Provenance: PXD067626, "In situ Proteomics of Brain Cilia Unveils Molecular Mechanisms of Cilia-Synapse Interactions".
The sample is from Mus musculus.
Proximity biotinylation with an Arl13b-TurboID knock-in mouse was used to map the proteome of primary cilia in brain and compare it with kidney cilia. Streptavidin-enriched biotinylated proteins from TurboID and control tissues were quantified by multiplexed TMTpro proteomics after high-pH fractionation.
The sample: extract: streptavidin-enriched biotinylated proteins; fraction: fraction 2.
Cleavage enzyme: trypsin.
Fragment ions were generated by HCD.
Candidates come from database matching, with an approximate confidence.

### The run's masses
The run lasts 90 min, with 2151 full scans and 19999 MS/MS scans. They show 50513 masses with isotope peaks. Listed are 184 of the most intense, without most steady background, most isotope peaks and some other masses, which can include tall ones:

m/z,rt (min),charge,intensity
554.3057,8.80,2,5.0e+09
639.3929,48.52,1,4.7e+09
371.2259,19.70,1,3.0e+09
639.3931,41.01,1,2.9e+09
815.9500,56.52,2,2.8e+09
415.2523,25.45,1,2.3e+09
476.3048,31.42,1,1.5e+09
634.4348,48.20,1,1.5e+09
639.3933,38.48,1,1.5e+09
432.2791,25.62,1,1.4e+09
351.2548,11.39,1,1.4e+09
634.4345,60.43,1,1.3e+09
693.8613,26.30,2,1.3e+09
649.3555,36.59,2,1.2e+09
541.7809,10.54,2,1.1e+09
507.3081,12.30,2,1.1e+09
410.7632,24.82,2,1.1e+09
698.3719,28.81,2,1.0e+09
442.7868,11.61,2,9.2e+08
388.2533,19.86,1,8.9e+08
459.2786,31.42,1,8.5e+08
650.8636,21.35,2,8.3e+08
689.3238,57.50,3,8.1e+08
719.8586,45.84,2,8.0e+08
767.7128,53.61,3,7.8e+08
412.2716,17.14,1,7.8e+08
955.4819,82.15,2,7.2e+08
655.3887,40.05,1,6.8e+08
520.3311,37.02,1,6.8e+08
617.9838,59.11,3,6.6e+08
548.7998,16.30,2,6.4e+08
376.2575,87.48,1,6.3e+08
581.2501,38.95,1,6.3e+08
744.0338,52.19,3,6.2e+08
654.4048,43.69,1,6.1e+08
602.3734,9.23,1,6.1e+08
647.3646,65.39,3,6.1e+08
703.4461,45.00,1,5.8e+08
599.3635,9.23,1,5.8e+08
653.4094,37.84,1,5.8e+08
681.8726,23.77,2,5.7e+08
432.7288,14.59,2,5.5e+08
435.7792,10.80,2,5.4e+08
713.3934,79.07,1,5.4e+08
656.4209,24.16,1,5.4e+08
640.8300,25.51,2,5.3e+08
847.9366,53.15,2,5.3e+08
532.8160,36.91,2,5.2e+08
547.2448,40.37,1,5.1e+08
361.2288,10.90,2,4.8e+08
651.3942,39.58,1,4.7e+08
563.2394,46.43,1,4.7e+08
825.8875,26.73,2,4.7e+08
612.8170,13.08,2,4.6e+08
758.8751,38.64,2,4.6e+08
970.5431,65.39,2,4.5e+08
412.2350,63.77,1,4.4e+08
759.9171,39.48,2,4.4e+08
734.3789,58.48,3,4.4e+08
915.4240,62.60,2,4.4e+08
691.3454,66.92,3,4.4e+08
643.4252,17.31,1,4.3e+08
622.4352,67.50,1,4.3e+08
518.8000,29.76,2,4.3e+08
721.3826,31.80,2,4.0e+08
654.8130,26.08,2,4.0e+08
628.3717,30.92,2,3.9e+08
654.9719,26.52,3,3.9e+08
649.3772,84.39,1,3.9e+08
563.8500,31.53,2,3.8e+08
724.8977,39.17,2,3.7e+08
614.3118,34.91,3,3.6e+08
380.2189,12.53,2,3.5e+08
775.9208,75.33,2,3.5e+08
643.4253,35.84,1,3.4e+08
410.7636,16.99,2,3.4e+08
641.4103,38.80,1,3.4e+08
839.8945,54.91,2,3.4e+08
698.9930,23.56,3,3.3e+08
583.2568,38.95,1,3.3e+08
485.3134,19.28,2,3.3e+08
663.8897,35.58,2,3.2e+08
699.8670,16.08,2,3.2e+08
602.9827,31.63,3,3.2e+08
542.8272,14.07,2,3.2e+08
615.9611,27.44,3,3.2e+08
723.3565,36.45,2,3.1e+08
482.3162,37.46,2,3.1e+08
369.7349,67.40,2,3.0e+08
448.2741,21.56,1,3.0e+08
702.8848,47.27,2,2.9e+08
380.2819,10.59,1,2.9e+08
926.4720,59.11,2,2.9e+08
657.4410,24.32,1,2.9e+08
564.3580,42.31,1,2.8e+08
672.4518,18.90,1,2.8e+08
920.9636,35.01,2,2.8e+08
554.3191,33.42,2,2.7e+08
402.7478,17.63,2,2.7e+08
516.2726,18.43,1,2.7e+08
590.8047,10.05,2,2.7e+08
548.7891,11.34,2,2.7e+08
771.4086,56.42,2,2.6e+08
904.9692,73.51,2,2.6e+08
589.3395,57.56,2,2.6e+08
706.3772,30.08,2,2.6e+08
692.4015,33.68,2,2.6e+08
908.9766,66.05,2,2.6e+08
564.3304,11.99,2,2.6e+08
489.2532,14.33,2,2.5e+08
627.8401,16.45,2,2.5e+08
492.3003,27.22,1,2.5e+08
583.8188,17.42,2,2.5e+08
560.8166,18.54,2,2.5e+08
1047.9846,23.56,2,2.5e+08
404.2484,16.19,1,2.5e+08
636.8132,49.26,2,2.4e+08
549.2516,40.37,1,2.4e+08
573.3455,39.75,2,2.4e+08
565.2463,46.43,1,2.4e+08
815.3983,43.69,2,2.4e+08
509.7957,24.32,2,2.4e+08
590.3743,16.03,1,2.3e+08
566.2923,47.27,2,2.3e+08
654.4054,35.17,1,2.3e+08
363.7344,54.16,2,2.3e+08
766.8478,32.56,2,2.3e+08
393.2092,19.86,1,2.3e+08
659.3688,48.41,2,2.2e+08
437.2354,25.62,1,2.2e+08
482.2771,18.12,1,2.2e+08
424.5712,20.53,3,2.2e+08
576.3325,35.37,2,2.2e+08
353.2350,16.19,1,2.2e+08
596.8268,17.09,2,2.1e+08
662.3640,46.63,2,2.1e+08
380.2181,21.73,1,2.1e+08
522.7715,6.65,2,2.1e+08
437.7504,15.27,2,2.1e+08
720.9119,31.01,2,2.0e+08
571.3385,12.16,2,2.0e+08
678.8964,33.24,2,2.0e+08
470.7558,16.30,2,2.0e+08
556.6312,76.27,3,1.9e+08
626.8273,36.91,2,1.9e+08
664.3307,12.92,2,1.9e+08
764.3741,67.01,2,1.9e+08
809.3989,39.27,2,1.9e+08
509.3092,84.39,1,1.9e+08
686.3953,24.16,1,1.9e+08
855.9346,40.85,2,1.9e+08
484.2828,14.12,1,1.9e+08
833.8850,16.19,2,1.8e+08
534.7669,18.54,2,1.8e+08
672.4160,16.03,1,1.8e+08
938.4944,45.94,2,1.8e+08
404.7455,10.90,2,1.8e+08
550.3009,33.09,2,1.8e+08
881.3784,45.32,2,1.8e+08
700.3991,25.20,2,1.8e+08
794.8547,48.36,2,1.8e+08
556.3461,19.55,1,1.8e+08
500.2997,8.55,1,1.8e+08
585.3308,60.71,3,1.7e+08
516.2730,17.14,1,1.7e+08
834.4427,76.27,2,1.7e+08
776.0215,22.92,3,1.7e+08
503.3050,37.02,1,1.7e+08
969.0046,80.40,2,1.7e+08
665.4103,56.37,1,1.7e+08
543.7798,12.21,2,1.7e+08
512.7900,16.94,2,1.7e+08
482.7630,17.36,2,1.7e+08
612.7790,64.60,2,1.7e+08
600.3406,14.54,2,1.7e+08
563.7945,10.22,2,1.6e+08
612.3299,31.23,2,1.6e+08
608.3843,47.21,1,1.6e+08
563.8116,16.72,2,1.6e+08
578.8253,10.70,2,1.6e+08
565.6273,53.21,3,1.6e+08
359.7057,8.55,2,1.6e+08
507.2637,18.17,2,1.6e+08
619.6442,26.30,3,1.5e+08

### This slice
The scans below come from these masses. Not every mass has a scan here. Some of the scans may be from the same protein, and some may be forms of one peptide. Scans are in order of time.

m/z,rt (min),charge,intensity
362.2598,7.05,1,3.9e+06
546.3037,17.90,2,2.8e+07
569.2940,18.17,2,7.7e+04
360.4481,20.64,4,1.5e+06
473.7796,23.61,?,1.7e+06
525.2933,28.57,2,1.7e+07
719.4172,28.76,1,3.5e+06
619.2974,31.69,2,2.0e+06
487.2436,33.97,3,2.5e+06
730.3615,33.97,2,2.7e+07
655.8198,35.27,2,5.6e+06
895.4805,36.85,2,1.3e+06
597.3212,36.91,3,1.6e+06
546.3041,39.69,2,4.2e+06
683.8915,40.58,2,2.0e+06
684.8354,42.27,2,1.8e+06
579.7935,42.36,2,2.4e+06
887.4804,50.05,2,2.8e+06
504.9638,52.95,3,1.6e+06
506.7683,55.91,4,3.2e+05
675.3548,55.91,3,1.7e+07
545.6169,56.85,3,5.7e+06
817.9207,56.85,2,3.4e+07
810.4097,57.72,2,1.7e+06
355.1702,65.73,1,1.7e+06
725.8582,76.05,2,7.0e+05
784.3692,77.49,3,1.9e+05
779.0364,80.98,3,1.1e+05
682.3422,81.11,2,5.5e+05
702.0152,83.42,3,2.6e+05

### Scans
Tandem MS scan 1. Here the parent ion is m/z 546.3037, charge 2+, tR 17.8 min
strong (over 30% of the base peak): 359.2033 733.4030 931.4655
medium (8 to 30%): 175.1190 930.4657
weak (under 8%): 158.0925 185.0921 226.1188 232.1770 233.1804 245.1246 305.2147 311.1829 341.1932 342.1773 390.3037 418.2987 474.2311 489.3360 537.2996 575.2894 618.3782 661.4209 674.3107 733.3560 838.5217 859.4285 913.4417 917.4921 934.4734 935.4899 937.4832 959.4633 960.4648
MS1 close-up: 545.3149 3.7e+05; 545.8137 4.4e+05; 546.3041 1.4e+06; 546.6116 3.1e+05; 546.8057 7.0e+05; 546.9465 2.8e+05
Fragment annotation: 175.1190: y1 +R, 359.2033: y3 +PS, 474.2311: y4 +D, 674.3107: y6 +AE, 418.2987: b1 +[+304.2071]-I, 489.3360: b2 +A, 618.3782: b3 +E, 733.4030: b4 +D, 917.4921: b6 +PS, 158.0925: y1-17, 245.1246: y2-17, 341.1932: y3-18, 342.1773: y3-17, 390.3037: a1, 537.2996: parent-18^2+, 185.0921: int. PS, 305.2147: tag ion
Call: [+304.2071]-IAEDPSR [95%]
Protein: Ryanodine receptor 2 (Ryr2, E9Q401)

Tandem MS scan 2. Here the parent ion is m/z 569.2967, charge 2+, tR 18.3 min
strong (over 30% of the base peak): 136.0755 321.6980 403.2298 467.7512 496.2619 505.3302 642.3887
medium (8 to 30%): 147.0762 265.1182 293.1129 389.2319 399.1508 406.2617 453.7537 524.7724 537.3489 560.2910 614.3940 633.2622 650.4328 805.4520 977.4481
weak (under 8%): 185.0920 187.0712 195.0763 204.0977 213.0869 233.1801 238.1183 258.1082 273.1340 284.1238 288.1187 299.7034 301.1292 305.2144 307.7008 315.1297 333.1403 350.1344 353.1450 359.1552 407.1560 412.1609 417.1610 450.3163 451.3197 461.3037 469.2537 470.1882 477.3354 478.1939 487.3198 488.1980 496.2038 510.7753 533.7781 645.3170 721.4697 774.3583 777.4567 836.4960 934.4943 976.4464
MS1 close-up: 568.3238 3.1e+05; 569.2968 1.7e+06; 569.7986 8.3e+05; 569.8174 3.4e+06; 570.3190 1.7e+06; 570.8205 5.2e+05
Fragment annotation: 147.0762: y2 +GA, 204.0977: y3 +G, 333.1403: y4 +E, 496.2038: y5 +Y, 633.2622: y6 +H, 406.2617: b1 +[+304.2071]-T, 505.3302: b2 +V, 642.3887: b3 +H, 805.4520: b4 +Y, 403.2298: b4^2+, 934.4943: b5 +E, 467.7512: b5^2+, 496.2619: b6^2+ +G, 524.7724: b7^2+ +G, 315.1297: y4-18, 478.1939: y5-18, 487.3198: b2-18, 477.3354: a2, 614.3940: a3, 777.4567: a4, 560.2910: parent-18^2+, 187.0712: int. EG, 265.1182: int. YE-28, 273.1340: int. HY-28, 293.1129: int. YE, 301.1292: int. HY, 350.1344: int. YEG, 407.1560: int. YEGG, 136.0755: immonium Y, 305.2144: tag ion
Call: [+304.2071]-TVHYEGGA [99%]
Protein: Ryanodine receptor 2 (Ryr2, E9Q401)

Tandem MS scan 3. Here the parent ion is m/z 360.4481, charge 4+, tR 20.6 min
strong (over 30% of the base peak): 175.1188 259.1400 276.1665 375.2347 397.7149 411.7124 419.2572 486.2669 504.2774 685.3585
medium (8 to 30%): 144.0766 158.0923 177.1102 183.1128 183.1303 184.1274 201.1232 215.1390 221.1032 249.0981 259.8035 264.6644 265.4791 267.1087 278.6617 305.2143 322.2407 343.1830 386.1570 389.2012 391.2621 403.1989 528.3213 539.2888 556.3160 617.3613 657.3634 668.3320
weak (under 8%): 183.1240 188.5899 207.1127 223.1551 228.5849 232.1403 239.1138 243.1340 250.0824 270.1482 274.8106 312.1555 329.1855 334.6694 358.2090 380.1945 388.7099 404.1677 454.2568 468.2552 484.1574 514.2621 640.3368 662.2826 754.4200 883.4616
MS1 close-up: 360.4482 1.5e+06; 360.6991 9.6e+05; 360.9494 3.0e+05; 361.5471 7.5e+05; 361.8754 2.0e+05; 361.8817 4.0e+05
Fragment annotation: 175.1188: y1 +R, 276.1665: y2 +T, 375.2347: y3 +V, 504.2774: y4 +E, 617.3613: y5 +I, 754.4200: y6 +H, 883.4616: y7 +E, 419.2572: b1 +[+304.2071]-N, 556.3160: b2 +H, 278.6617: b2^2+, 685.3585: b3 +E, 343.1830: b3^2+, 411.7124: b4^2+ +H, 274.8106: b4^3+, 468.2552: b5^2+ +I, 158.0923: y1-17, 259.1400: y2-17, 358.2090: y3-17, 486.2669: y4-18, 539.2888: b2-17, 270.1482: b2-17^2+, 668.3320: b3-17, 334.6694: b3-17^2+, 403.1989: b4-17^2+, 391.2621: a1, 528.3213: a2, 657.3634: a3, 183.1128: int. VT-18, 201.1232: int. VT, 215.1390: int. IE-28, 239.1138: int. HE-28, 243.1340: int. IE, 249.0981: int. HE-18, 267.1087: int. HE, 380.1945: int. EHI, 386.1570: int. HEH-18, 404.1677: int. HEH, 305.2143: tag ion
Call: [+304.2071]-NHEHIEVTR [99%]
Protein: Ryanodine receptor 2 (Ryr2, E9Q401)

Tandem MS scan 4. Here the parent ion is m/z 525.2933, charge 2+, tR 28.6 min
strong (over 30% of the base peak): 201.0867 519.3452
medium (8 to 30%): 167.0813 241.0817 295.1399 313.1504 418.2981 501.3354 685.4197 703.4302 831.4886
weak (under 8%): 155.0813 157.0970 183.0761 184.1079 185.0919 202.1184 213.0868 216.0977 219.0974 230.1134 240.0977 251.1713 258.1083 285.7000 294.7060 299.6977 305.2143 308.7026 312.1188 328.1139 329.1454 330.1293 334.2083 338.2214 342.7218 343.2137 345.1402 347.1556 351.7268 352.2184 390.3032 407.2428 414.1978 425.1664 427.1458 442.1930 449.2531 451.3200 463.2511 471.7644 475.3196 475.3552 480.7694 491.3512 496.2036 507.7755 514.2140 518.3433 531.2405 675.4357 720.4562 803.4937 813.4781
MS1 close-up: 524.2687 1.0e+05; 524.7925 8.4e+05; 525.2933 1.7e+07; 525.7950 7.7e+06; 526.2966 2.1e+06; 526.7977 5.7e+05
Fragment annotation: 219.0974: y2 +EA, 347.1556: y3 +Q, 531.2405: y5 +PS, 418.2981: b1 +[+304.2071]-L, 519.3452: b2 +T, 703.4302: b4 +PS, 831.4886: b5 +Q, 201.0867: y2-18, 329.1454: y3-18, 330.1293: y3-17, 514.2140: y5-17, 501.3354: b2-18, 685.4197: b4-18, 813.4781: b5-18, 390.3032: a1, 491.3512: a2, 675.4357: a4, 803.4937: a5, 157.0970: int. PS-28, 167.0813: int. PS-18, 185.0919: int. PS, 216.0977: int. SQ, 230.1134: int. QE-28, 240.0977: int. QE-18, 258.1083: int. QE, 295.1399: int. PSQ-18, 313.1504: int. PSQ, 345.1402: int. SQE, 414.1978: int. TPSQ, 442.1930: int. PSQE, 305.2143: tag ion
Call: [+304.2071]-LTPSQEA [85%]; else none of these [15%]
Protein: Ryanodine receptor 2 (Ryr2, E9Q401)

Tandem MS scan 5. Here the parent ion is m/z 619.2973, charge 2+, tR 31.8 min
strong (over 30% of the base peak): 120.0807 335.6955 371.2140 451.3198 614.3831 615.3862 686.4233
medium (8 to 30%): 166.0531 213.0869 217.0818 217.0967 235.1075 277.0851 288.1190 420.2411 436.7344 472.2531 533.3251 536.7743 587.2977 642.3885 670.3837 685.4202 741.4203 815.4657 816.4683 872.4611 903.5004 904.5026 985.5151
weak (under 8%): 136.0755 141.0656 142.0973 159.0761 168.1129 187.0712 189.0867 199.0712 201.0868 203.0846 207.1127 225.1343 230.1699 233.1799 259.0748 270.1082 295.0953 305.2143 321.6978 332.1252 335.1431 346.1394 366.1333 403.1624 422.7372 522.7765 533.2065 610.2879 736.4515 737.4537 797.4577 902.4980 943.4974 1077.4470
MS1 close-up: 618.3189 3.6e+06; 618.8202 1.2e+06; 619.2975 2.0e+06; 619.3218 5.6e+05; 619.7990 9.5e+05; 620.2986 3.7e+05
Fragment annotation: 166.0531: y1 +M[+15.9949], 295.0953: y2 +E, 366.1333: y3 +A, 420.2411: b1 +[+304.2071]-D, 533.3251: b2 +L, 670.3837: b3 +H, 741.4203: b4 +A, 371.2140: b4^2+, 872.4611: b5 +M, 436.7344: b5^2+, 943.4974: b6 +A, 472.2531: b6^2+, 536.7743: b7^2+ +E, 277.0851: y2-18, 642.3885: a3, 587.2977: parent-64^2+, 610.2879: parent-18^2+, 332.1252: int. MAE, 403.1624: int. AMAE, 305.2143: tag ion
Call: [+304.2071]-DLHAMAEM[+15.9949] [99%]
Protein: Ryanodine receptor 2 (Ryr2, E9Q401)

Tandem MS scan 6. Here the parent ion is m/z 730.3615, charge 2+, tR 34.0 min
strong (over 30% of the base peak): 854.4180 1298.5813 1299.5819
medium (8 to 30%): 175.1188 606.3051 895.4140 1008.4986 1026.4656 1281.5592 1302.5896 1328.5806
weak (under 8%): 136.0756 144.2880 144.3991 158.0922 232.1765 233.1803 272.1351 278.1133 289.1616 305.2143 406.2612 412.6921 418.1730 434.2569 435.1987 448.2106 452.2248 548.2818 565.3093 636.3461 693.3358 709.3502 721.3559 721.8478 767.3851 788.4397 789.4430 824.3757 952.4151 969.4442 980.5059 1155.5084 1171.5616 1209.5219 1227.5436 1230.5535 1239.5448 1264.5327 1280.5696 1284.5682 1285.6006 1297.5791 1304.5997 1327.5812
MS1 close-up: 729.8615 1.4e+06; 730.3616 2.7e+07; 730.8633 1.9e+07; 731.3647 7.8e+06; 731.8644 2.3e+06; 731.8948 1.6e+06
Fragment annotation: 175.1188: y1 +R, 289.1616: y2 +N, 452.2248: y3 +Y, 565.3093: y4 +L, 636.3461: y5 +A, 767.3851: y6 +M, 854.4180: y7 +S, 969.4442: y8 +D, 1026.4656: y9 +G, 434.2569: b1 +[+304.2071]-E, 606.3051: b3 +GD, 693.3358: b4 +S, 824.3757: b5 +M, 895.4140: b6 +A, 1008.4986: b7 +L, 1171.5616: b8 +Y, 1285.6006: b9 +N, 158.0922: y1-17, 272.1351: y2-17, 435.1987: y3-17, 548.2818: y4-17, 952.4151: y8-17, 406.2612: a1, 980.5059: a7, 721.3559: parent-18^2+, 721.8478: parent-17^2+, 278.1133: int. YN, 136.0756: immonium Y, 305.2143: tag ion
Call: [+304.2071]-EGDSMALYNR [99%]
Protein: Ryanodine receptor 2 (Ryr2, E9Q401)

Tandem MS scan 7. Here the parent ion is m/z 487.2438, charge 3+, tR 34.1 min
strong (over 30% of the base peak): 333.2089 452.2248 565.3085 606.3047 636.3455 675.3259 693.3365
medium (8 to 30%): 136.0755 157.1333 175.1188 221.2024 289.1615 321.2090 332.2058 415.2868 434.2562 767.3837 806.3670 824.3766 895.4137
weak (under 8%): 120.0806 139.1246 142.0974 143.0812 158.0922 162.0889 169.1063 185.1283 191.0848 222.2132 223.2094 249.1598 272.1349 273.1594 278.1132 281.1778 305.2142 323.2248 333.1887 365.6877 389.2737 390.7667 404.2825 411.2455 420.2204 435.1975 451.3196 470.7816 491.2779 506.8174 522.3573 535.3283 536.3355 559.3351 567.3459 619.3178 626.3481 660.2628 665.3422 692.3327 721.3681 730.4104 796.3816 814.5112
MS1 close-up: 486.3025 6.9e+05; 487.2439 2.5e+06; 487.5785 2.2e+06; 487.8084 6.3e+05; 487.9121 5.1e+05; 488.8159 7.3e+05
Same neutral mass as scan 6, in a different charge state and at about the same time. Shared peaks include scan 6's b5, b6, y1, y2, y3, y4, y5 and y6.
Fragment annotation: 175.1188: y1 +R, 289.1615: y2 +N, 452.2248: y3 +Y, 565.3085: y4 +L, 636.3455: y5 +A, 767.3837: y6 +M, 434.2562: b1 +[+304.2071]-E, 491.2779: b2 +G, 606.3047: b3 +D, 693.3365: b4 +S, 824.3766: b5 +M, 895.4137: b6 +A, 158.0922: y1-17, 272.1349: y2-17, 435.1975: y3-17, 619.3178: y5-17, 675.3259: b4-18, 806.3670: b5-18, 665.3422: a4, 796.3816: a5, 157.1333: int. AL-28, 185.1283: int. AL, 278.1132: int. YN, 136.0755: immonium Y, 305.2142: tag ion
Call: [+304.2071]-EGDSMALYNR [99%]
Protein: Ryanodine receptor 2 (Ryr2, E9Q401)

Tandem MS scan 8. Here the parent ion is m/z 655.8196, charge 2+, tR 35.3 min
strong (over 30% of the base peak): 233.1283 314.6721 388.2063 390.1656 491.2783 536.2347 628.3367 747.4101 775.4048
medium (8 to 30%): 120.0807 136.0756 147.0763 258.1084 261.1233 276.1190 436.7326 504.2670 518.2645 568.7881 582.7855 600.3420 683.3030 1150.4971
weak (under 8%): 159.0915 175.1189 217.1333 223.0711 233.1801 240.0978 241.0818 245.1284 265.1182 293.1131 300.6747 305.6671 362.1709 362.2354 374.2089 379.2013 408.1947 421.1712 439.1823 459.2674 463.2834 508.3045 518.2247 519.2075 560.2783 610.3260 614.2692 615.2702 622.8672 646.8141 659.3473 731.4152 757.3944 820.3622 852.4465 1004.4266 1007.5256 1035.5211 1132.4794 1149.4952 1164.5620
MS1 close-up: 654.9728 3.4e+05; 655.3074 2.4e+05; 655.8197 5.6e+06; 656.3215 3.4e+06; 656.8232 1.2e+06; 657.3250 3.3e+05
Fragment annotation: 147.0763: y1 +Q, 276.1190: y2 +E, 439.1823: y3 +Y, 536.2347: y4 +P, 683.3030: y5 +F, 820.3622: y6 +H, 362.2354: b1 +[+304.2071]-G, 491.2783: b2 +E, 628.3367: b3 +H, 775.4048: b4 +F, 388.2063: b4^2+, 436.7326: b5^2+ +P, 1035.5211: b6 +Y, 518.2645: b6^2+, 1164.5620: b7 +E, 582.7855: b7^2+, 258.1084: y2-18, 421.1712: y3-18, 518.2247: y4-18, 519.2075: y4-17, 610.3260: b3-18, 757.3944: b4-18, 379.2013: b4-18^2+, 463.2834: a2, 600.3420: a3, 747.4101: a4, 1007.5256: a6, 646.8141: parent-18^2+, 217.1333: int. FP-28, 233.1283: int. PY-28, 245.1284: int. FP, 261.1233: int. PY, 265.1182: int. YE-28, 293.1131: int. YE, 390.1656: int. PYE, 408.1947: int. FPY, 120.0807: immonium F, 136.0756: immonium Y
Call: [+304.2071]-GEHFPYEQ [99%]
Protein: Ryanodine receptor 2 (Ryr2, E9Q401)

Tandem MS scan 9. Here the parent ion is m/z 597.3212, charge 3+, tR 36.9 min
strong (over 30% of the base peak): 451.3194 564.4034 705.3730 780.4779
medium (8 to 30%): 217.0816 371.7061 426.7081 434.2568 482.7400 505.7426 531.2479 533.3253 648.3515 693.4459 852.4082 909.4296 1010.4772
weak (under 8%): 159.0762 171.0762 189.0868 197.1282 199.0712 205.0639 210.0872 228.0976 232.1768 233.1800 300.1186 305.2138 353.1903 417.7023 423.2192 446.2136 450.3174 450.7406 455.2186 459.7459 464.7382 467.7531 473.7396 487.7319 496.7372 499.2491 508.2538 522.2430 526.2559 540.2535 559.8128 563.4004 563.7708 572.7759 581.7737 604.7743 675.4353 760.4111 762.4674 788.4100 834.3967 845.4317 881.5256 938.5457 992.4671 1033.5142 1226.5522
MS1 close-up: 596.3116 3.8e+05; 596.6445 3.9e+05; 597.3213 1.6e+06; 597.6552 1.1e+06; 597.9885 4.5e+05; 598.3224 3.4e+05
Fragment annotation: 451.3194: y1 +K[+304.2071], 564.4034: y2 +I, 693.4459: y3 +E, 780.4779: y4 +S, 881.5256: y5 +T, 938.5457: y6 +G, 434.2568: b1 +[+304.2071]-E, 533.3253: b2 +V, 648.3515: b3 +D, 705.3730: b4 +G, 852.4082: b5 +M[+15.9949], 909.4296: b6 +G, 1010.4772: b7 +T, 1226.5522: b9 +SE, 675.4353: y3-18, 762.4674: y4-18, 788.4100: b5-64, 834.3967: b5-18, 845.4317: b6-64, 992.4671: b7-18, 1033.5142: b8-64, 159.0762: int. GT, 171.0762: int. TS-18, 189.0868: int. TS, 199.0712: int. SE-18, 205.0639: int. GM[+15.9949], 217.0816: int. SE, 305.2138: tag ion
Call: [+304.2071]-EVDGM[+15.9949]GTSEIK[+304.2071] [99%]
Protein: Ryanodine receptor 2 (Ryr2, E9Q401)

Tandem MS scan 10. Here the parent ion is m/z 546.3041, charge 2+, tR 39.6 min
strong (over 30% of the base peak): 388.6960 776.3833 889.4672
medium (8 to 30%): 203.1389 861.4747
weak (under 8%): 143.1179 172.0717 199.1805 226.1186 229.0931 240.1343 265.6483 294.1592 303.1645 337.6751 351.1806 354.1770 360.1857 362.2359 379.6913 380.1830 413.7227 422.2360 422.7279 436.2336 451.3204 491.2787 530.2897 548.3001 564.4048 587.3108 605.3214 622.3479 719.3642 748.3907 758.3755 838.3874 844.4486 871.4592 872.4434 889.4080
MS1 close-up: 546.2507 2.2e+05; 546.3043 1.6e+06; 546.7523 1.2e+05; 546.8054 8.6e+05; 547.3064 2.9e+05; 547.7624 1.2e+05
Fragment annotation: 203.1389: y2 +LA, 362.2359: b1 +[+304.2071]-G, 491.2787: b2 +E, 548.3001: b3 +G, 605.3214: b4 +G, 719.3642: b5 +N, 776.3833: b6 +G, 889.4672: b7 +L, 530.2897: b3-18, 587.3108: b4-18, 758.3755: b6-18, 871.4592: b7-18, 872.4434: b7-17, 748.3907: a6, 861.4747: a7, 172.0717: int. GN, 229.0931: int. GGN
Call: [+304.2071]-GEGGNGLLA [99%]
Protein: Ryanodine receptor 2 (Ryr2, E9Q401) (or a close relative)

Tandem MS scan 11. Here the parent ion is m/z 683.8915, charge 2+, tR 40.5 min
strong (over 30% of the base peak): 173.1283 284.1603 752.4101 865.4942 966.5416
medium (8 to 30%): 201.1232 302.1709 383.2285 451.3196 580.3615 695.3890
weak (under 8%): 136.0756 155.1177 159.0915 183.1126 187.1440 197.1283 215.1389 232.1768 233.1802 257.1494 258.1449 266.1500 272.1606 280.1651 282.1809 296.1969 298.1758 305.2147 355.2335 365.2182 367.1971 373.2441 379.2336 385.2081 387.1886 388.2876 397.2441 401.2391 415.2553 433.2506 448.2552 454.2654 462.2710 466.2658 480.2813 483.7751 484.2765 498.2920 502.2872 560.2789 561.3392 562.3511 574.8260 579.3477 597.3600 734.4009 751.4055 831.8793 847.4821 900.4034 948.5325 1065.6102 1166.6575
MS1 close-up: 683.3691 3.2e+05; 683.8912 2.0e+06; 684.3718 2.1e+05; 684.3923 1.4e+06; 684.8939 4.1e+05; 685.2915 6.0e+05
Fragment annotation: 451.3196: y1 +K[+304.2071], 580.3615: y2 +E, 695.3890: y3 +D, 752.4101: y4 +G, 865.4942: y5 +L, 433.2506: y5^2+, 966.5416: y6 +T, 483.7751: y6^2+, 1065.6102: y7 +V, 1166.6575: y8 +T, 201.1232: b2 +TV, 302.1709: b3 +T, 401.2391: b4 +V, 502.2872: b5 +T, 562.3511: y2-18, 734.4009: y4-18, 847.4821: y5-18, 948.5325: y6-18, 574.8260: y8-18^2+, 183.1126: b2-18, 284.1603: b3-18, 383.2285: b4-18, 484.2765: b5-18, 597.3600: b6-18, 173.1283: a2, 373.2441: a4, 187.1440: int. TL-28, 197.1283: int. TL-18, 215.1389: int. TL, 272.1606: int. TLG, 387.1886: int. TLGD, 415.2553: int. TVTL, 305.2147: tag ion
Call: TVTVTLGDEK[+304.2071] [99%]
Protein: Ryanodine receptor 2 (Ryr2, E9Q401)

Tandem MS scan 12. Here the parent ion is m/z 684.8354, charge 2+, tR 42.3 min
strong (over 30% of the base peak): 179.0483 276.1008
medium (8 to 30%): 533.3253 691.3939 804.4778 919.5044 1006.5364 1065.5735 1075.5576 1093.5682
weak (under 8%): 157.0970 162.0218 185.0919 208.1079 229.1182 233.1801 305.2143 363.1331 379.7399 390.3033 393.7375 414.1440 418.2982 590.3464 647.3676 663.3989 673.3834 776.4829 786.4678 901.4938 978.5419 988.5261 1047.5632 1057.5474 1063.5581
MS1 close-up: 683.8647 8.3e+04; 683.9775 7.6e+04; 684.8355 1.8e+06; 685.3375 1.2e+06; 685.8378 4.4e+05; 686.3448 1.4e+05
Fragment annotation: 179.0483: y1 +C[+57.0215], 276.1008: y2 +P, 363.1331: y3 +S, 418.2982: b1 +[+304.2071]-I, 533.3253: b2 +D, 590.3464: b3 +G, 691.3939: b4 +T, 804.4778: b5 +I, 919.5044: b6 +D, 1006.5364: b7 +S, 1093.5682: b8 +S, 673.3834: b4-18, 786.4678: b5-18, 901.4938: b6-18, 988.5261: b7-18, 1075.5576: b8-18, 390.3033: a1, 663.3989: a4, 776.4829: a5, 978.5419: a7, 1065.5735: a8, 157.0970: int. SP-28, 185.0919: int. SP, 229.1182: int. ID, 305.2143: tag ion
Call: [+304.2071]-IDGTIDSSPC[+57.0215] [99%]
Protein: Ryanodine receptor 2 (Ryr2, E9Q401)

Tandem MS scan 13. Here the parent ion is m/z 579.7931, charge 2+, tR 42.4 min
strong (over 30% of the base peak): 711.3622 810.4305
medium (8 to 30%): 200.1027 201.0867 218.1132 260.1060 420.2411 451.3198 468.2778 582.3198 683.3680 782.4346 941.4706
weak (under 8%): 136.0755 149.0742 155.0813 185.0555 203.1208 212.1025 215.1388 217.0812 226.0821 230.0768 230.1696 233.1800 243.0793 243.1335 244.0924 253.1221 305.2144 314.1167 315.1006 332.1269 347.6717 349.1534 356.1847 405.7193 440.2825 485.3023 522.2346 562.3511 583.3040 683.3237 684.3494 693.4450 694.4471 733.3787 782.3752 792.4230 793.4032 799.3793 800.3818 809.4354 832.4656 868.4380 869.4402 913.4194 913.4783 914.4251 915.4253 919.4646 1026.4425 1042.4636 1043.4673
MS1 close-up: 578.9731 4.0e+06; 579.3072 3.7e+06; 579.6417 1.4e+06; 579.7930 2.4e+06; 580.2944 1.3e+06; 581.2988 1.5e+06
Fragment annotation: 218.1132: y2 +QA, 349.1534: y3 +M, 468.2778: b1 +[+304.2071]-Y, 582.3198: b2 +N, 711.3622: b3 +E, 810.4305: b4 +V, 941.4706: b5 +M, 200.1027: y2-18, 201.0867: y2-17, 332.1269: y3-17, 792.4230: b4-18, 793.4032: b4-17, 440.2825: a1, 683.3680: a3, 782.4346: a4, 913.4783: a5, 226.0821: int. NE-18, 244.0924: int. NE, 260.1060: int. MQ, 136.0755: immonium Y, 305.2144: tag ion
Call: [+304.2071]-YNEVMQA [95%]
Protein: Ryanodine receptor 2 (Ryr2, E9Q401)

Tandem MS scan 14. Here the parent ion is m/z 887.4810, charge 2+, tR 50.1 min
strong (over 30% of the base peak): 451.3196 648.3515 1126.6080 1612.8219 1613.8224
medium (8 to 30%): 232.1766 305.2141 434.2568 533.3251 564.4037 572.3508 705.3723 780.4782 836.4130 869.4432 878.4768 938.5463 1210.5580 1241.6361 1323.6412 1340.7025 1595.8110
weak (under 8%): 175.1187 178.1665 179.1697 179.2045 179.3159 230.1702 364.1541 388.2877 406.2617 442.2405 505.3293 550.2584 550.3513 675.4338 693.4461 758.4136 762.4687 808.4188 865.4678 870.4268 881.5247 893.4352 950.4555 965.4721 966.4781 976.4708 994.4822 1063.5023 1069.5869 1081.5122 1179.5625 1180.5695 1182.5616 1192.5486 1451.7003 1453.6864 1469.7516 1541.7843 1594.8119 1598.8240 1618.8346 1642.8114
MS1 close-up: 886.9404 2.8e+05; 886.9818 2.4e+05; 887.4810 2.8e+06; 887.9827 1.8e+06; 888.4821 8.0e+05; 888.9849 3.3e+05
Relative to scan 9, this peptide measures about 15.99 Da lighter. Shared peaks include that scan's b3, b4, y1, y2, y3, y4, y5 and y6. Shifted by that mass: that scan's b5 to 836.4130, b6 to 893.4352, b7 to 994.4822, b9 to 1210.5580.
Fragment annotation: 451.3196: y1 +K[+304.2071], 564.4037: y2 +I, 693.4461: y3 +E, 780.4782: y4 +S, 881.5247: y5 +T, 938.5463: y6 +G, 1069.5869: y7 +M, 1126.6080: y8 +G, 1241.6361: y9 +D, 1340.7025: y10 +V, 434.2568: b1 +[+304.2071]-E, 533.3251: b2 +V, 648.3515: b3 +D, 705.3723: b4 +G, 836.4130: b5 +M, 893.4352: b6 +G, 994.4822: b7 +T, 1081.5122: b8 +S, 1210.5580: b9 +E, 1323.6412: b10 +I, 675.4338: y3-18, 762.4687: y4-18, 976.4708: b7-18, 1063.5023: b8-18, 1192.5486: b9-18, 406.2617: a1, 505.3293: a2, 808.4188: a5, 1182.5616: a9, 878.4768: parent-18^2+, 305.2141: tag ion
Call: [+304.2071]-EVDGMGTSEIK[+304.2071] [99%]
Protein: Ryanodine receptor 2 (Ryr2, E9Q401)

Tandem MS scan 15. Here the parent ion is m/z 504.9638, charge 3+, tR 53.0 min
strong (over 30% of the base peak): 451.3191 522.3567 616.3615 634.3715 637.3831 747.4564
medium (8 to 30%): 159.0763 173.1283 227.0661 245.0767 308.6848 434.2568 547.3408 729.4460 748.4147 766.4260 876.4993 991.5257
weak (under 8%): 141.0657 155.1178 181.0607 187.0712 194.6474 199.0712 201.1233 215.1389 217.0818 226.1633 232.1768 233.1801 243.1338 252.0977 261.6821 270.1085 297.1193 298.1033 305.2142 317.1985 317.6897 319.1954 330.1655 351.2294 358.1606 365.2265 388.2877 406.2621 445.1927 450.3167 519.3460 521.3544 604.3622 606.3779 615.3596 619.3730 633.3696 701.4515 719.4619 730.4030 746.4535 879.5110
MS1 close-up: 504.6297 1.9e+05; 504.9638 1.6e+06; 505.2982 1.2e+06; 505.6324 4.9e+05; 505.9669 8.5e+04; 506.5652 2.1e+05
Fragment annotation: 451.3191: y1 +K[+304.2071], 226.1633: y1^2+, 522.3567: y2 +A, 261.6821: y2^2+, 637.3831: y3 +D, 319.1954: y3^2+, 766.4260: y4 +E, 879.5110: y5 +I, 434.2568: b1 +[+304.2071]-E, 547.3408: b2 +I, 634.3715: b3 +S, 747.4564: b4 +I, 876.4993: b5 +E, 991.5257: b6 +D, 619.3730: y3-18, 748.4147: y4-18, 616.3615: b3-18, 729.4460: b4-18, 406.2621: a1, 519.3460: a2, 606.3779: a3, 719.4619: a4, 159.0763: int. DA-28, 173.1283: int. IS-28, 187.0712: int. DA, 201.1233: int. IS, 215.1389: int. IE-28, 217.0818: int. ED-28, 227.0661: int. ED-18, 243.1338: int. IE, 245.0767: int. ED, 330.1655: int. SIE, 358.1606: int. IED, 445.1927: int. SIED, 305.2142: tag ion
Call: [+304.2071]-EISIEDAK[+304.2071] [99%]
Protein: Ryanodine receptor 2 (Ryr2, E9Q401)

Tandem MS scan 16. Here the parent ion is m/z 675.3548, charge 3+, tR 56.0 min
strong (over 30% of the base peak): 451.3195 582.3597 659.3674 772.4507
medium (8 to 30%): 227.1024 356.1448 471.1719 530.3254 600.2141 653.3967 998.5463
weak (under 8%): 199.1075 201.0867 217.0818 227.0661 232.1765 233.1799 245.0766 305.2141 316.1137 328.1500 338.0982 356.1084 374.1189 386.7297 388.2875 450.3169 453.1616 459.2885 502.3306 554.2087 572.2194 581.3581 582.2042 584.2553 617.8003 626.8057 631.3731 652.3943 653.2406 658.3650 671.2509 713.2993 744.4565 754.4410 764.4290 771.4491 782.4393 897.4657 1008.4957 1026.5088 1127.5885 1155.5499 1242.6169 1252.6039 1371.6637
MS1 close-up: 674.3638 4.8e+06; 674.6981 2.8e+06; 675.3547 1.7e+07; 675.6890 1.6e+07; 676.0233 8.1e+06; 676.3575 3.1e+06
Fragment annotation: 451.3195: y1 +K[+304.2071], 582.3597: y2 +M, 653.3967: y3 +A, 782.4393: y4 +E, 897.4657: y5 +D, 1026.5088: y6 +E, 1155.5499: y7 +E, 1252.6039: y8 +P, 626.8057: y8^2+, 459.2885: b2 +[+304.2071]-PG, 530.3254: b3 +A, 659.3674: b4 +E, 772.4507: b5 +L, 998.5463: b7 +PE, 1127.5885: b8 +E, 1242.6169: b9 +D, 1371.6637: b10 +E, 764.4290: y4-18, 1008.4957: y6-18, 617.8003: y8-18^2+, 754.4410: b5-18, 502.3306: a3, 631.3731: a4, 744.4565: a5, 199.1075: int. PE-28, 201.0867: int. AE, 217.0818: int. ED-28, 227.0661: int. ED-18, 227.1024: int. PE, 245.0766: int. ED, 316.1137: int. DEA, 356.1084: int. EED-18, 356.1448: int. PEE, 374.1189: int. EED, 471.1719: int. PEED, 600.2141: int. PEEDE, 671.2509: int. PEEDEA, 305.2141: tag ion
Call: [+304.2071]-PGAELPEEDEAMK[+304.2071] [99%]
Protein: Ryanodine receptor 2 (Ryr2, E9Q401)

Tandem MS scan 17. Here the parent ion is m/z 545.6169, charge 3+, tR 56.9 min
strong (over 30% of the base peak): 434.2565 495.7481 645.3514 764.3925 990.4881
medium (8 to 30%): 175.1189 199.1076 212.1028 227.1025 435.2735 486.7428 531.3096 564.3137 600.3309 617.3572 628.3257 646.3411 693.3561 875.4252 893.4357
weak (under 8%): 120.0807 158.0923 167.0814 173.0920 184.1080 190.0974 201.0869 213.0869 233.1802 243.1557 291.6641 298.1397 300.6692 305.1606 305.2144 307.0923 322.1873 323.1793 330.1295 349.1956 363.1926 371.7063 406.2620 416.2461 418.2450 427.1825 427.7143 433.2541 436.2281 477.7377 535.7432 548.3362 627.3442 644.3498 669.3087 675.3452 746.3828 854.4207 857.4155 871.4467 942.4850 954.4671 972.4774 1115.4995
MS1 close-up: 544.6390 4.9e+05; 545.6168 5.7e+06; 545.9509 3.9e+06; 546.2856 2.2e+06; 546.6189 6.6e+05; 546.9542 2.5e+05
Fragment annotation: 175.1189: y1 +R, 322.1873: y2 +F, 435.2735: y3 +L, 564.3137: y4 +E, 693.3561: y5 +E, 764.3925: y6 +A, 893.4357: y7 +E, 990.4881: y8 +P, 495.7481: y8^2+, 434.2565: b1 +[+304.2071]-E, 531.3096: b2 +P, 645.3514: b3 +N, 871.4467: b5 +PE, 942.4850: b6 +A, 158.0923: y1-17, 305.1606: y2-17, 418.2450: y3-17, 675.3452: y5-18, 746.3828: y6-18, 875.4252: y7-18, 972.4774: y8-18, 486.7428: y8-18^2+, 627.3442: b3-18, 628.3257: b3-17, 854.4207: b5-17, 406.2620: a1, 617.3572: a3, 173.0920: int. EA-28, 184.1080: int. PN-28, 199.1076: int. PE-28, 201.0869: int. EA, 212.1028: int. PN, 227.1025: int. PE, 298.1397: int. PEA, 330.1295: int. EAE, 427.1825: int. PEAE, 669.3087: int. PEAEEL, 120.0807: immonium F, 305.2144: tag ion
Call: [+304.2071]-EPNPEAEELFR [99%]
Protein: Ryanodine receptor 2 (Ryr2, E9Q401)

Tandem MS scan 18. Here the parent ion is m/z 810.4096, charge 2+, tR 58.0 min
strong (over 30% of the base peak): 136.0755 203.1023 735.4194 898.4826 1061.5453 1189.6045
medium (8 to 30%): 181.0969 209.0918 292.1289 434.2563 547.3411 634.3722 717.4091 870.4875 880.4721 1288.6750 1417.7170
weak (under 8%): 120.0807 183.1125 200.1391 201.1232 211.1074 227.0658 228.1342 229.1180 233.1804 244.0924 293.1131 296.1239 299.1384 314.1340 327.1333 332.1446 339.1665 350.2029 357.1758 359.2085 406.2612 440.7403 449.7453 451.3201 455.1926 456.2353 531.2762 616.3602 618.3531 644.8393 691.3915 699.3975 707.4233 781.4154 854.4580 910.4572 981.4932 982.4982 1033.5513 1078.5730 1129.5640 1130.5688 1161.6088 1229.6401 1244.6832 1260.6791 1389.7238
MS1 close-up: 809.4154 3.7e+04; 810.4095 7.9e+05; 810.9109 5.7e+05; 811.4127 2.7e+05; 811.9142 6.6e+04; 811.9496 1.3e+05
Fragment annotation: 203.1023: y2 +PS, 332.1446: y3 +E, 434.2563: b1 +[+304.2071]-E, 547.3411: b2 +L, 634.3722: b3 +S, 735.4194: b4 +T, 898.4826: b5 +Y, 1061.5453: b6 +Y, 1189.6045: b7 +Q, 1288.6750: b8 +V, 1417.7170: b9 +E, 314.1340: y3-18, 616.3602: b3-18, 717.4091: b4-18, 880.4721: b5-18, 406.2612: a1, 707.4233: a4, 870.4875: a5, 1033.5513: a6, 1161.6088: a7, 1260.6791: a8, 1389.7238: a9, 183.1125: int. LS-18, 200.1391: int. QV-28, 201.1232: int. LS, 211.1074: int. VE-18, 228.1342: int. QV, 229.1180: int. VE, 292.1289: int. YQ, 299.1384: int. YY-28, 327.1333: int. YY, 339.1665: int. QVE-18, 357.1758: int. QVE, 455.1926: int. YYQ, 136.0755: immonium Y
Call: [+304.2071]-ELSTYYQVEPS [99%]
Protein: Ryanodine receptor 2 (Ryr2, E9Q401)

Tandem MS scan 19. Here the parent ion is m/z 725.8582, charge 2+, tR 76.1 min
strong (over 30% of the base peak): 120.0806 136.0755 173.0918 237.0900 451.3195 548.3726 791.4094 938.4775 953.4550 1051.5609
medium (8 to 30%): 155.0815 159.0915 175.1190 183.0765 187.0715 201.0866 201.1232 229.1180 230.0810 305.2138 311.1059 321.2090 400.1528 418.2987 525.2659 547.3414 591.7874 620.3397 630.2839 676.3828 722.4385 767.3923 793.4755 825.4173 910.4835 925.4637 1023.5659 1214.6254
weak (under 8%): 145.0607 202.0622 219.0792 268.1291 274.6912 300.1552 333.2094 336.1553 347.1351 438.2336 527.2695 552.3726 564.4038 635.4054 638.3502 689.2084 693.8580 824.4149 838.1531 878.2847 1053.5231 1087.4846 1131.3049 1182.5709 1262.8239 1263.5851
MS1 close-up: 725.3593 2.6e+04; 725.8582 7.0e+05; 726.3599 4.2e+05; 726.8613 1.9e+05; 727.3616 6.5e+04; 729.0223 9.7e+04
Fragment annotation: 237.0900: y2 +M[+15.9949]A, 400.1528: y3 +Y, 418.2987: b1 +[+304.2071]-L, 547.3414: b2 +E, 676.3828: b3 +E, 791.4094: b4 +D, 938.4775: b5 +F, 1051.5609: b6 +L, 1214.6254: b7 +Y, 173.0918: y2-64, 219.0792: y2-18, 336.1553: y3-64, 910.4835: a5, 1023.5659: a6, 693.8580: parent-64^2+, 311.1059: int. YM[+15.9949], 120.0806: immonium F, 136.0755: immonium Y, 305.2138: tag ion
Call: [+304.2071]-LEEDFLYM[+15.9949]A [99%]
Protein: Ryanodine receptor 2 (Ryr2, E9Q401)

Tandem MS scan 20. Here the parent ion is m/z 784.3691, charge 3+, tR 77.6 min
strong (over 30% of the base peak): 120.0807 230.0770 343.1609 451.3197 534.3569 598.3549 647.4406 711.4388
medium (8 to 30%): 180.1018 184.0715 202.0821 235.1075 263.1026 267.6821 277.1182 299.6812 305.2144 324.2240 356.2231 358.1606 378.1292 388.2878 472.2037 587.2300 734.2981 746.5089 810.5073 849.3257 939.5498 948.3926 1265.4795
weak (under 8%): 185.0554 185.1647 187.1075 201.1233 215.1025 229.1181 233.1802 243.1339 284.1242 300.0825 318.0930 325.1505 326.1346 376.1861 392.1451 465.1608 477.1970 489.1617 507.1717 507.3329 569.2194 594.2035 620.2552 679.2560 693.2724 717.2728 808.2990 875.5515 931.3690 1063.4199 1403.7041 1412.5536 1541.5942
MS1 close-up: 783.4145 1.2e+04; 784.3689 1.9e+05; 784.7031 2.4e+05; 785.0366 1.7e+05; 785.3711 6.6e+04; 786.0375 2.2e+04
Fragment annotation: 451.3197: y1 +K[+304.2071], 598.3549: y2 +M[+15.9949], 299.6812: y2^2+, 711.4388: y3 +L, 356.2231: y3^2+, 810.5073: y4 +V, 939.5498: y5 +E, 1403.7041: y9, 230.0770: b2 +ND, 343.1609: b3 +L, 472.2037: b4 +E, 587.2300: b5 +D, 734.2981: b6 +F, 849.3257: b7 +D, 948.3926: b8 +V, 1063.4199: b9 +D, 1265.4795: b11 +SD, 1412.5536: b12 +F, 1541.5942: b13 +E, 534.3569: y2-64, 267.6821: y2-64^2+, 647.4406: y3-64, 324.2240: y3-64^2+, 746.5089: y4-64, 875.5515: y5-64, 325.1505: b3-18, 326.1346: b3-17, 569.2194: b5-18, 717.2728: b6-17, 931.3690: b8-17, 202.0821: a2, 187.1075: int. DV-28, 201.1233: int. DL-28, 215.1025: int. DV, 229.1181: int. DL, 235.1075: int. DF-28, 243.1339: int. LE, 263.1026: int. DF, 277.1182: int. FE, 300.0825: int. DSD-18, 318.0930: int. DSD, 358.1606: int. DLE, 376.1861: int. FEV, 378.1292: int. DFD, 392.1451: int. EDF, 465.1608: int. DSDF, 477.1970: int. DFDV, 507.1717: int. EDFD, 120.0807: immonium F, 305.2144: tag ion
Call: NDLEDFDVDSDFEVLM[+15.9949]K[+304.2071] [99%]
Protein: Ryanodine receptor 2 (Ryr2, E9Q401)

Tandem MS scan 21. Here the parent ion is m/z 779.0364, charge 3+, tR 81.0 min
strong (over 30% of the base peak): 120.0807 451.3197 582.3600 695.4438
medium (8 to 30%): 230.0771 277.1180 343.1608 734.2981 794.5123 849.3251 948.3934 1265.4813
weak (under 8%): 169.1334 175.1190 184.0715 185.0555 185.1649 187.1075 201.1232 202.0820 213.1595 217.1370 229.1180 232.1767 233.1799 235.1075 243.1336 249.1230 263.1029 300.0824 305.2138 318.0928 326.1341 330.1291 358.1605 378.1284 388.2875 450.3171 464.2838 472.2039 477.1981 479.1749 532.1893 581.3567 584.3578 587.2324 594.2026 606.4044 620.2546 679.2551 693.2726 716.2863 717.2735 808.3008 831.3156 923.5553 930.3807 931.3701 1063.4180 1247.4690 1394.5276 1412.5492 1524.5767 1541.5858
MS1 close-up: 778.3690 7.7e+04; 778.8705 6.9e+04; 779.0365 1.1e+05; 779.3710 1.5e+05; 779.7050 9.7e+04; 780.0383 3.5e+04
Against scan 20, this peptide measures about 16.00 Da lighter. The peaks in common include scan 20's b6, b7, b8, b9, b11, b12, b13 and y1. Moved by the same mass: that scan's y2 to 582.3600, y3 to 695.4438, y4 to 794.5123, y5 to 923.5553.
Fragment annotation: 451.3197: y1 +K[+304.2071], 582.3600: y2 +M, 695.4438: y3 +L, 794.5123: y4 +V, 923.5553: y5 +E, 230.0771: b2 +ND, 343.1608: b3 +L, 472.2039: b4 +E, 587.2324: b5 +D, 734.2981: b6 +F, 849.3251: b7 +D, 948.3934: b8 +V, 1063.4180: b9 +D, 1265.4813: b11 +SD, 1412.5492: b12 +F, 1541.5858: b13 +E, 326.1341: b3-17, 716.2863: b6-18, 717.2735: b6-17, 831.3156: b7-18, 930.3807: b8-18, 931.3701: b8-17, 1247.4690: b11-18, 1394.5276: b12-18, 1524.5767: b13-17, 202.0820: a2, 185.1649: int. VL-28, 201.1232: int. DL-28, 213.1595: int. VL, 229.1180: int. DL, 235.1075: int. DF-28, 243.1336: int. LE, 249.1230: int. FE-28, 263.1029: int. DF, 277.1180: int. FE, 300.0824: int. DSD-18, 318.0928: int. DSD, 330.1291: int. DVD, 358.1605: int. DLE, 378.1284: int. DFD, 477.1981: int. DFDV, 479.1749: int. SDFE, 120.0807: immonium F, 305.2138: tag ion
Call: NDLEDFDVDSDFEVLMK[+304.2071] [99%]
Protein: Ryanodine receptor 2 (Ryr2, E9Q401)

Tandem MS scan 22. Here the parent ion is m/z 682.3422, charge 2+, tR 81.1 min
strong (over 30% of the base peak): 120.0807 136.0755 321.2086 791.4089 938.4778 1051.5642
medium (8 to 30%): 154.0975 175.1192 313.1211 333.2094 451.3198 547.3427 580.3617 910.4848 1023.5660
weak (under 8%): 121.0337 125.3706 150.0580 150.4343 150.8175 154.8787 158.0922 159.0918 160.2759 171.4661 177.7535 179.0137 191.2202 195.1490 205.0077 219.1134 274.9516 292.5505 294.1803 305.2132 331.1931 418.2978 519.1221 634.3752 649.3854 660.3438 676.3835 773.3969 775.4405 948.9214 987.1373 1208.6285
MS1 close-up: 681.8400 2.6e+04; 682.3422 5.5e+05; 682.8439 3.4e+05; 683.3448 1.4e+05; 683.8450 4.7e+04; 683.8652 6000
Relative to scan 19, the neutral mass is about 87.03 Da lighter. The peaks in common include scan 19's b1, b2, b3, b4, b5 and b6. Moved by the same mass: that scan's y2 to 150.0580 (y1 here), y3 to 313.1211 (y2 here).
Fragment annotation: 150.0580: y1 +M, 313.1211: y2 +Y, 418.2978: b1 +[+304.2071]-L, 547.3427: b2 +E, 676.3835: b3 +E, 791.4089: b4 +D, 938.4778: b5 +F, 1051.5642: b6 +L, 773.3969: b4-18, 910.4848: a5, 1023.5660: a6, 120.0807: immonium F, 136.0755: immonium Y, 305.2132: tag ion
Call: [+304.2071]-LEEDFLYM [99%]
Protein: Ryanodine receptor 2 (Ryr2, E9Q401)

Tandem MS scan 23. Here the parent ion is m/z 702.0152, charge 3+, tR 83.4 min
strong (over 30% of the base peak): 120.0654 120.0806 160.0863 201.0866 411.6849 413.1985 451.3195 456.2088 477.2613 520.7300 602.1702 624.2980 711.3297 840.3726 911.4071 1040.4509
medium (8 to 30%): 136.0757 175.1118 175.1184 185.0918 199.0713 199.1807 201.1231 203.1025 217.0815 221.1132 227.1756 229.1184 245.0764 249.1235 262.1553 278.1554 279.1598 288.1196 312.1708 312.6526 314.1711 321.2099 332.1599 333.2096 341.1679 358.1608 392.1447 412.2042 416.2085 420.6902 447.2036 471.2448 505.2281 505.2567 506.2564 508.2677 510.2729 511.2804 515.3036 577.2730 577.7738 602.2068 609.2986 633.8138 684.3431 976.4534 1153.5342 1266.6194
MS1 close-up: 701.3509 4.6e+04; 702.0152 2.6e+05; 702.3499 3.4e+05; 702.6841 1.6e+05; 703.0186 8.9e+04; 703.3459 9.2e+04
Fragment annotation: 120.0654: y1 +T, 221.1132: y2 +T, 477.2613: b2 +[+304.2071]-GD, 624.2980: b3 +M[+15.9949], 711.3297: b4 +S, 840.3726: b5 +E, 911.4071: b6 +A, 1040.4509: b7 +E, 1153.5342: b8 +L, 1266.6194: b9 +L, 203.1025: y2-18, 976.4534: b7-64, 288.1196: int. SEA, 314.1711: int. AEL, 358.1608: int. LDE, 392.1447: int. DEF, 471.2448: int. ILDE, 505.2281: int. LDEF, 120.0806: immonium F
Call: [+304.2071]-GDM[+15.9949]SEAELLILDEFTT [99%]
Protein: Ryanodine receptor 2 (Ryr2, E9Q401)

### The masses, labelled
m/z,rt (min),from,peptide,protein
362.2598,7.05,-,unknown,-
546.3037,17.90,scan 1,[+304.2071]-IAEDPSR,Ryr2
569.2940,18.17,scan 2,[+304.2071]-TVHYEGGA,Ryr2
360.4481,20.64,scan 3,[+304.2071]-NHEHIEVTR,Ryr2
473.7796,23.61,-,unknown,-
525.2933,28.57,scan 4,[+304.2071]-LTPSQEA,Ryr2
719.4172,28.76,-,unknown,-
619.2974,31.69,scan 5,[+304.2071]-DLHAMAEM[+15.9949],Ryr2
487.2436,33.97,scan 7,[+304.2071]-EGDSMALYNR,Ryr2
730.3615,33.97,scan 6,[+304.2071]-EGDSMALYNR,Ryr2
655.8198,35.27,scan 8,[+304.2071]-GEHFPYEQ,Ryr2
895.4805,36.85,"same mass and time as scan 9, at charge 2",[+304.2071]-EVDGM[+15.9949]GTSEIK[+304.2071],Ryr2
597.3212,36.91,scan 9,[+304.2071]-EVDGM[+15.9949]GTSEIK[+304.2071],Ryr2
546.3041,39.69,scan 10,[+304.2071]-GEGGNGLLA,Ryr2 (or a close relative)
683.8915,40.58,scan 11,TVTVTLGDEK[+304.2071],Ryr2
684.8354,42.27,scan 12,[+304.2071]-IDGTIDSSPC[+57.0215],Ryr2
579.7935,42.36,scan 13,[+304.2071]-YNEVMQA,Ryr2
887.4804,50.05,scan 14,[+304.2071]-EVDGMGTSEIK[+304.2071],Ryr2
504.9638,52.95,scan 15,[+304.2071]-EISIEDAK[+304.2071],Ryr2
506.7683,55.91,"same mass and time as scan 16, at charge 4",[+304.2071]-PGAELPEEDEAMK[+304.2071],Ryr2
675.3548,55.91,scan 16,[+304.2071]-PGAELPEEDEAMK[+304.2071],Ryr2
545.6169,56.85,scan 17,[+304.2071]-EPNPEAEELFR,Ryr2
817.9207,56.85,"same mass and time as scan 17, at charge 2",[+304.2071]-EPNPEAEELFR,Ryr2
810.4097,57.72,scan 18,[+304.2071]-ELSTYYQVEPS,Ryr2
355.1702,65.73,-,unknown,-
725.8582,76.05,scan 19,[+304.2071]-LEEDFLYM[+15.9949]A,Ryr2
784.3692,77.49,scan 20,NDLEDFDVDSDFEVLM[+15.9949]K[+304.2071],Ryr2
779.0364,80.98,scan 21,NDLEDFDVDSDFEVLMK[+304.2071],Ryr2
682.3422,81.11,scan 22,[+304.2071]-LEEDFLYM,Ryr2
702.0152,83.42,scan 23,[+304.2071]-GDM[+15.9949]SEAELLILDEFTT,Ryr2

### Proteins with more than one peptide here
- Scans 1, 2, 3, 4, 5, 6, 7, 8, 9, 10, 11, 12, 13, 14, 15, 16, 17, 18, 19, 20, 21, 22 and 23: 20 peptides of Ryanodine receptor 2 (Ryr2, E9Q401). These scans cover residues 259-266, 345-355, 988-994, 1264-1282, 1332-1348, 1464-1473, 1527-1537, 1868-1875, 1943-1949, 2336-2344, 2352-2358, 2793-2802, 2835-2842, 2950-2957, 3345-3360, 3386-3396, 3646-3658 and 3681-3689 of its 4966 residues. 1 of the peptides could also come from a close relative.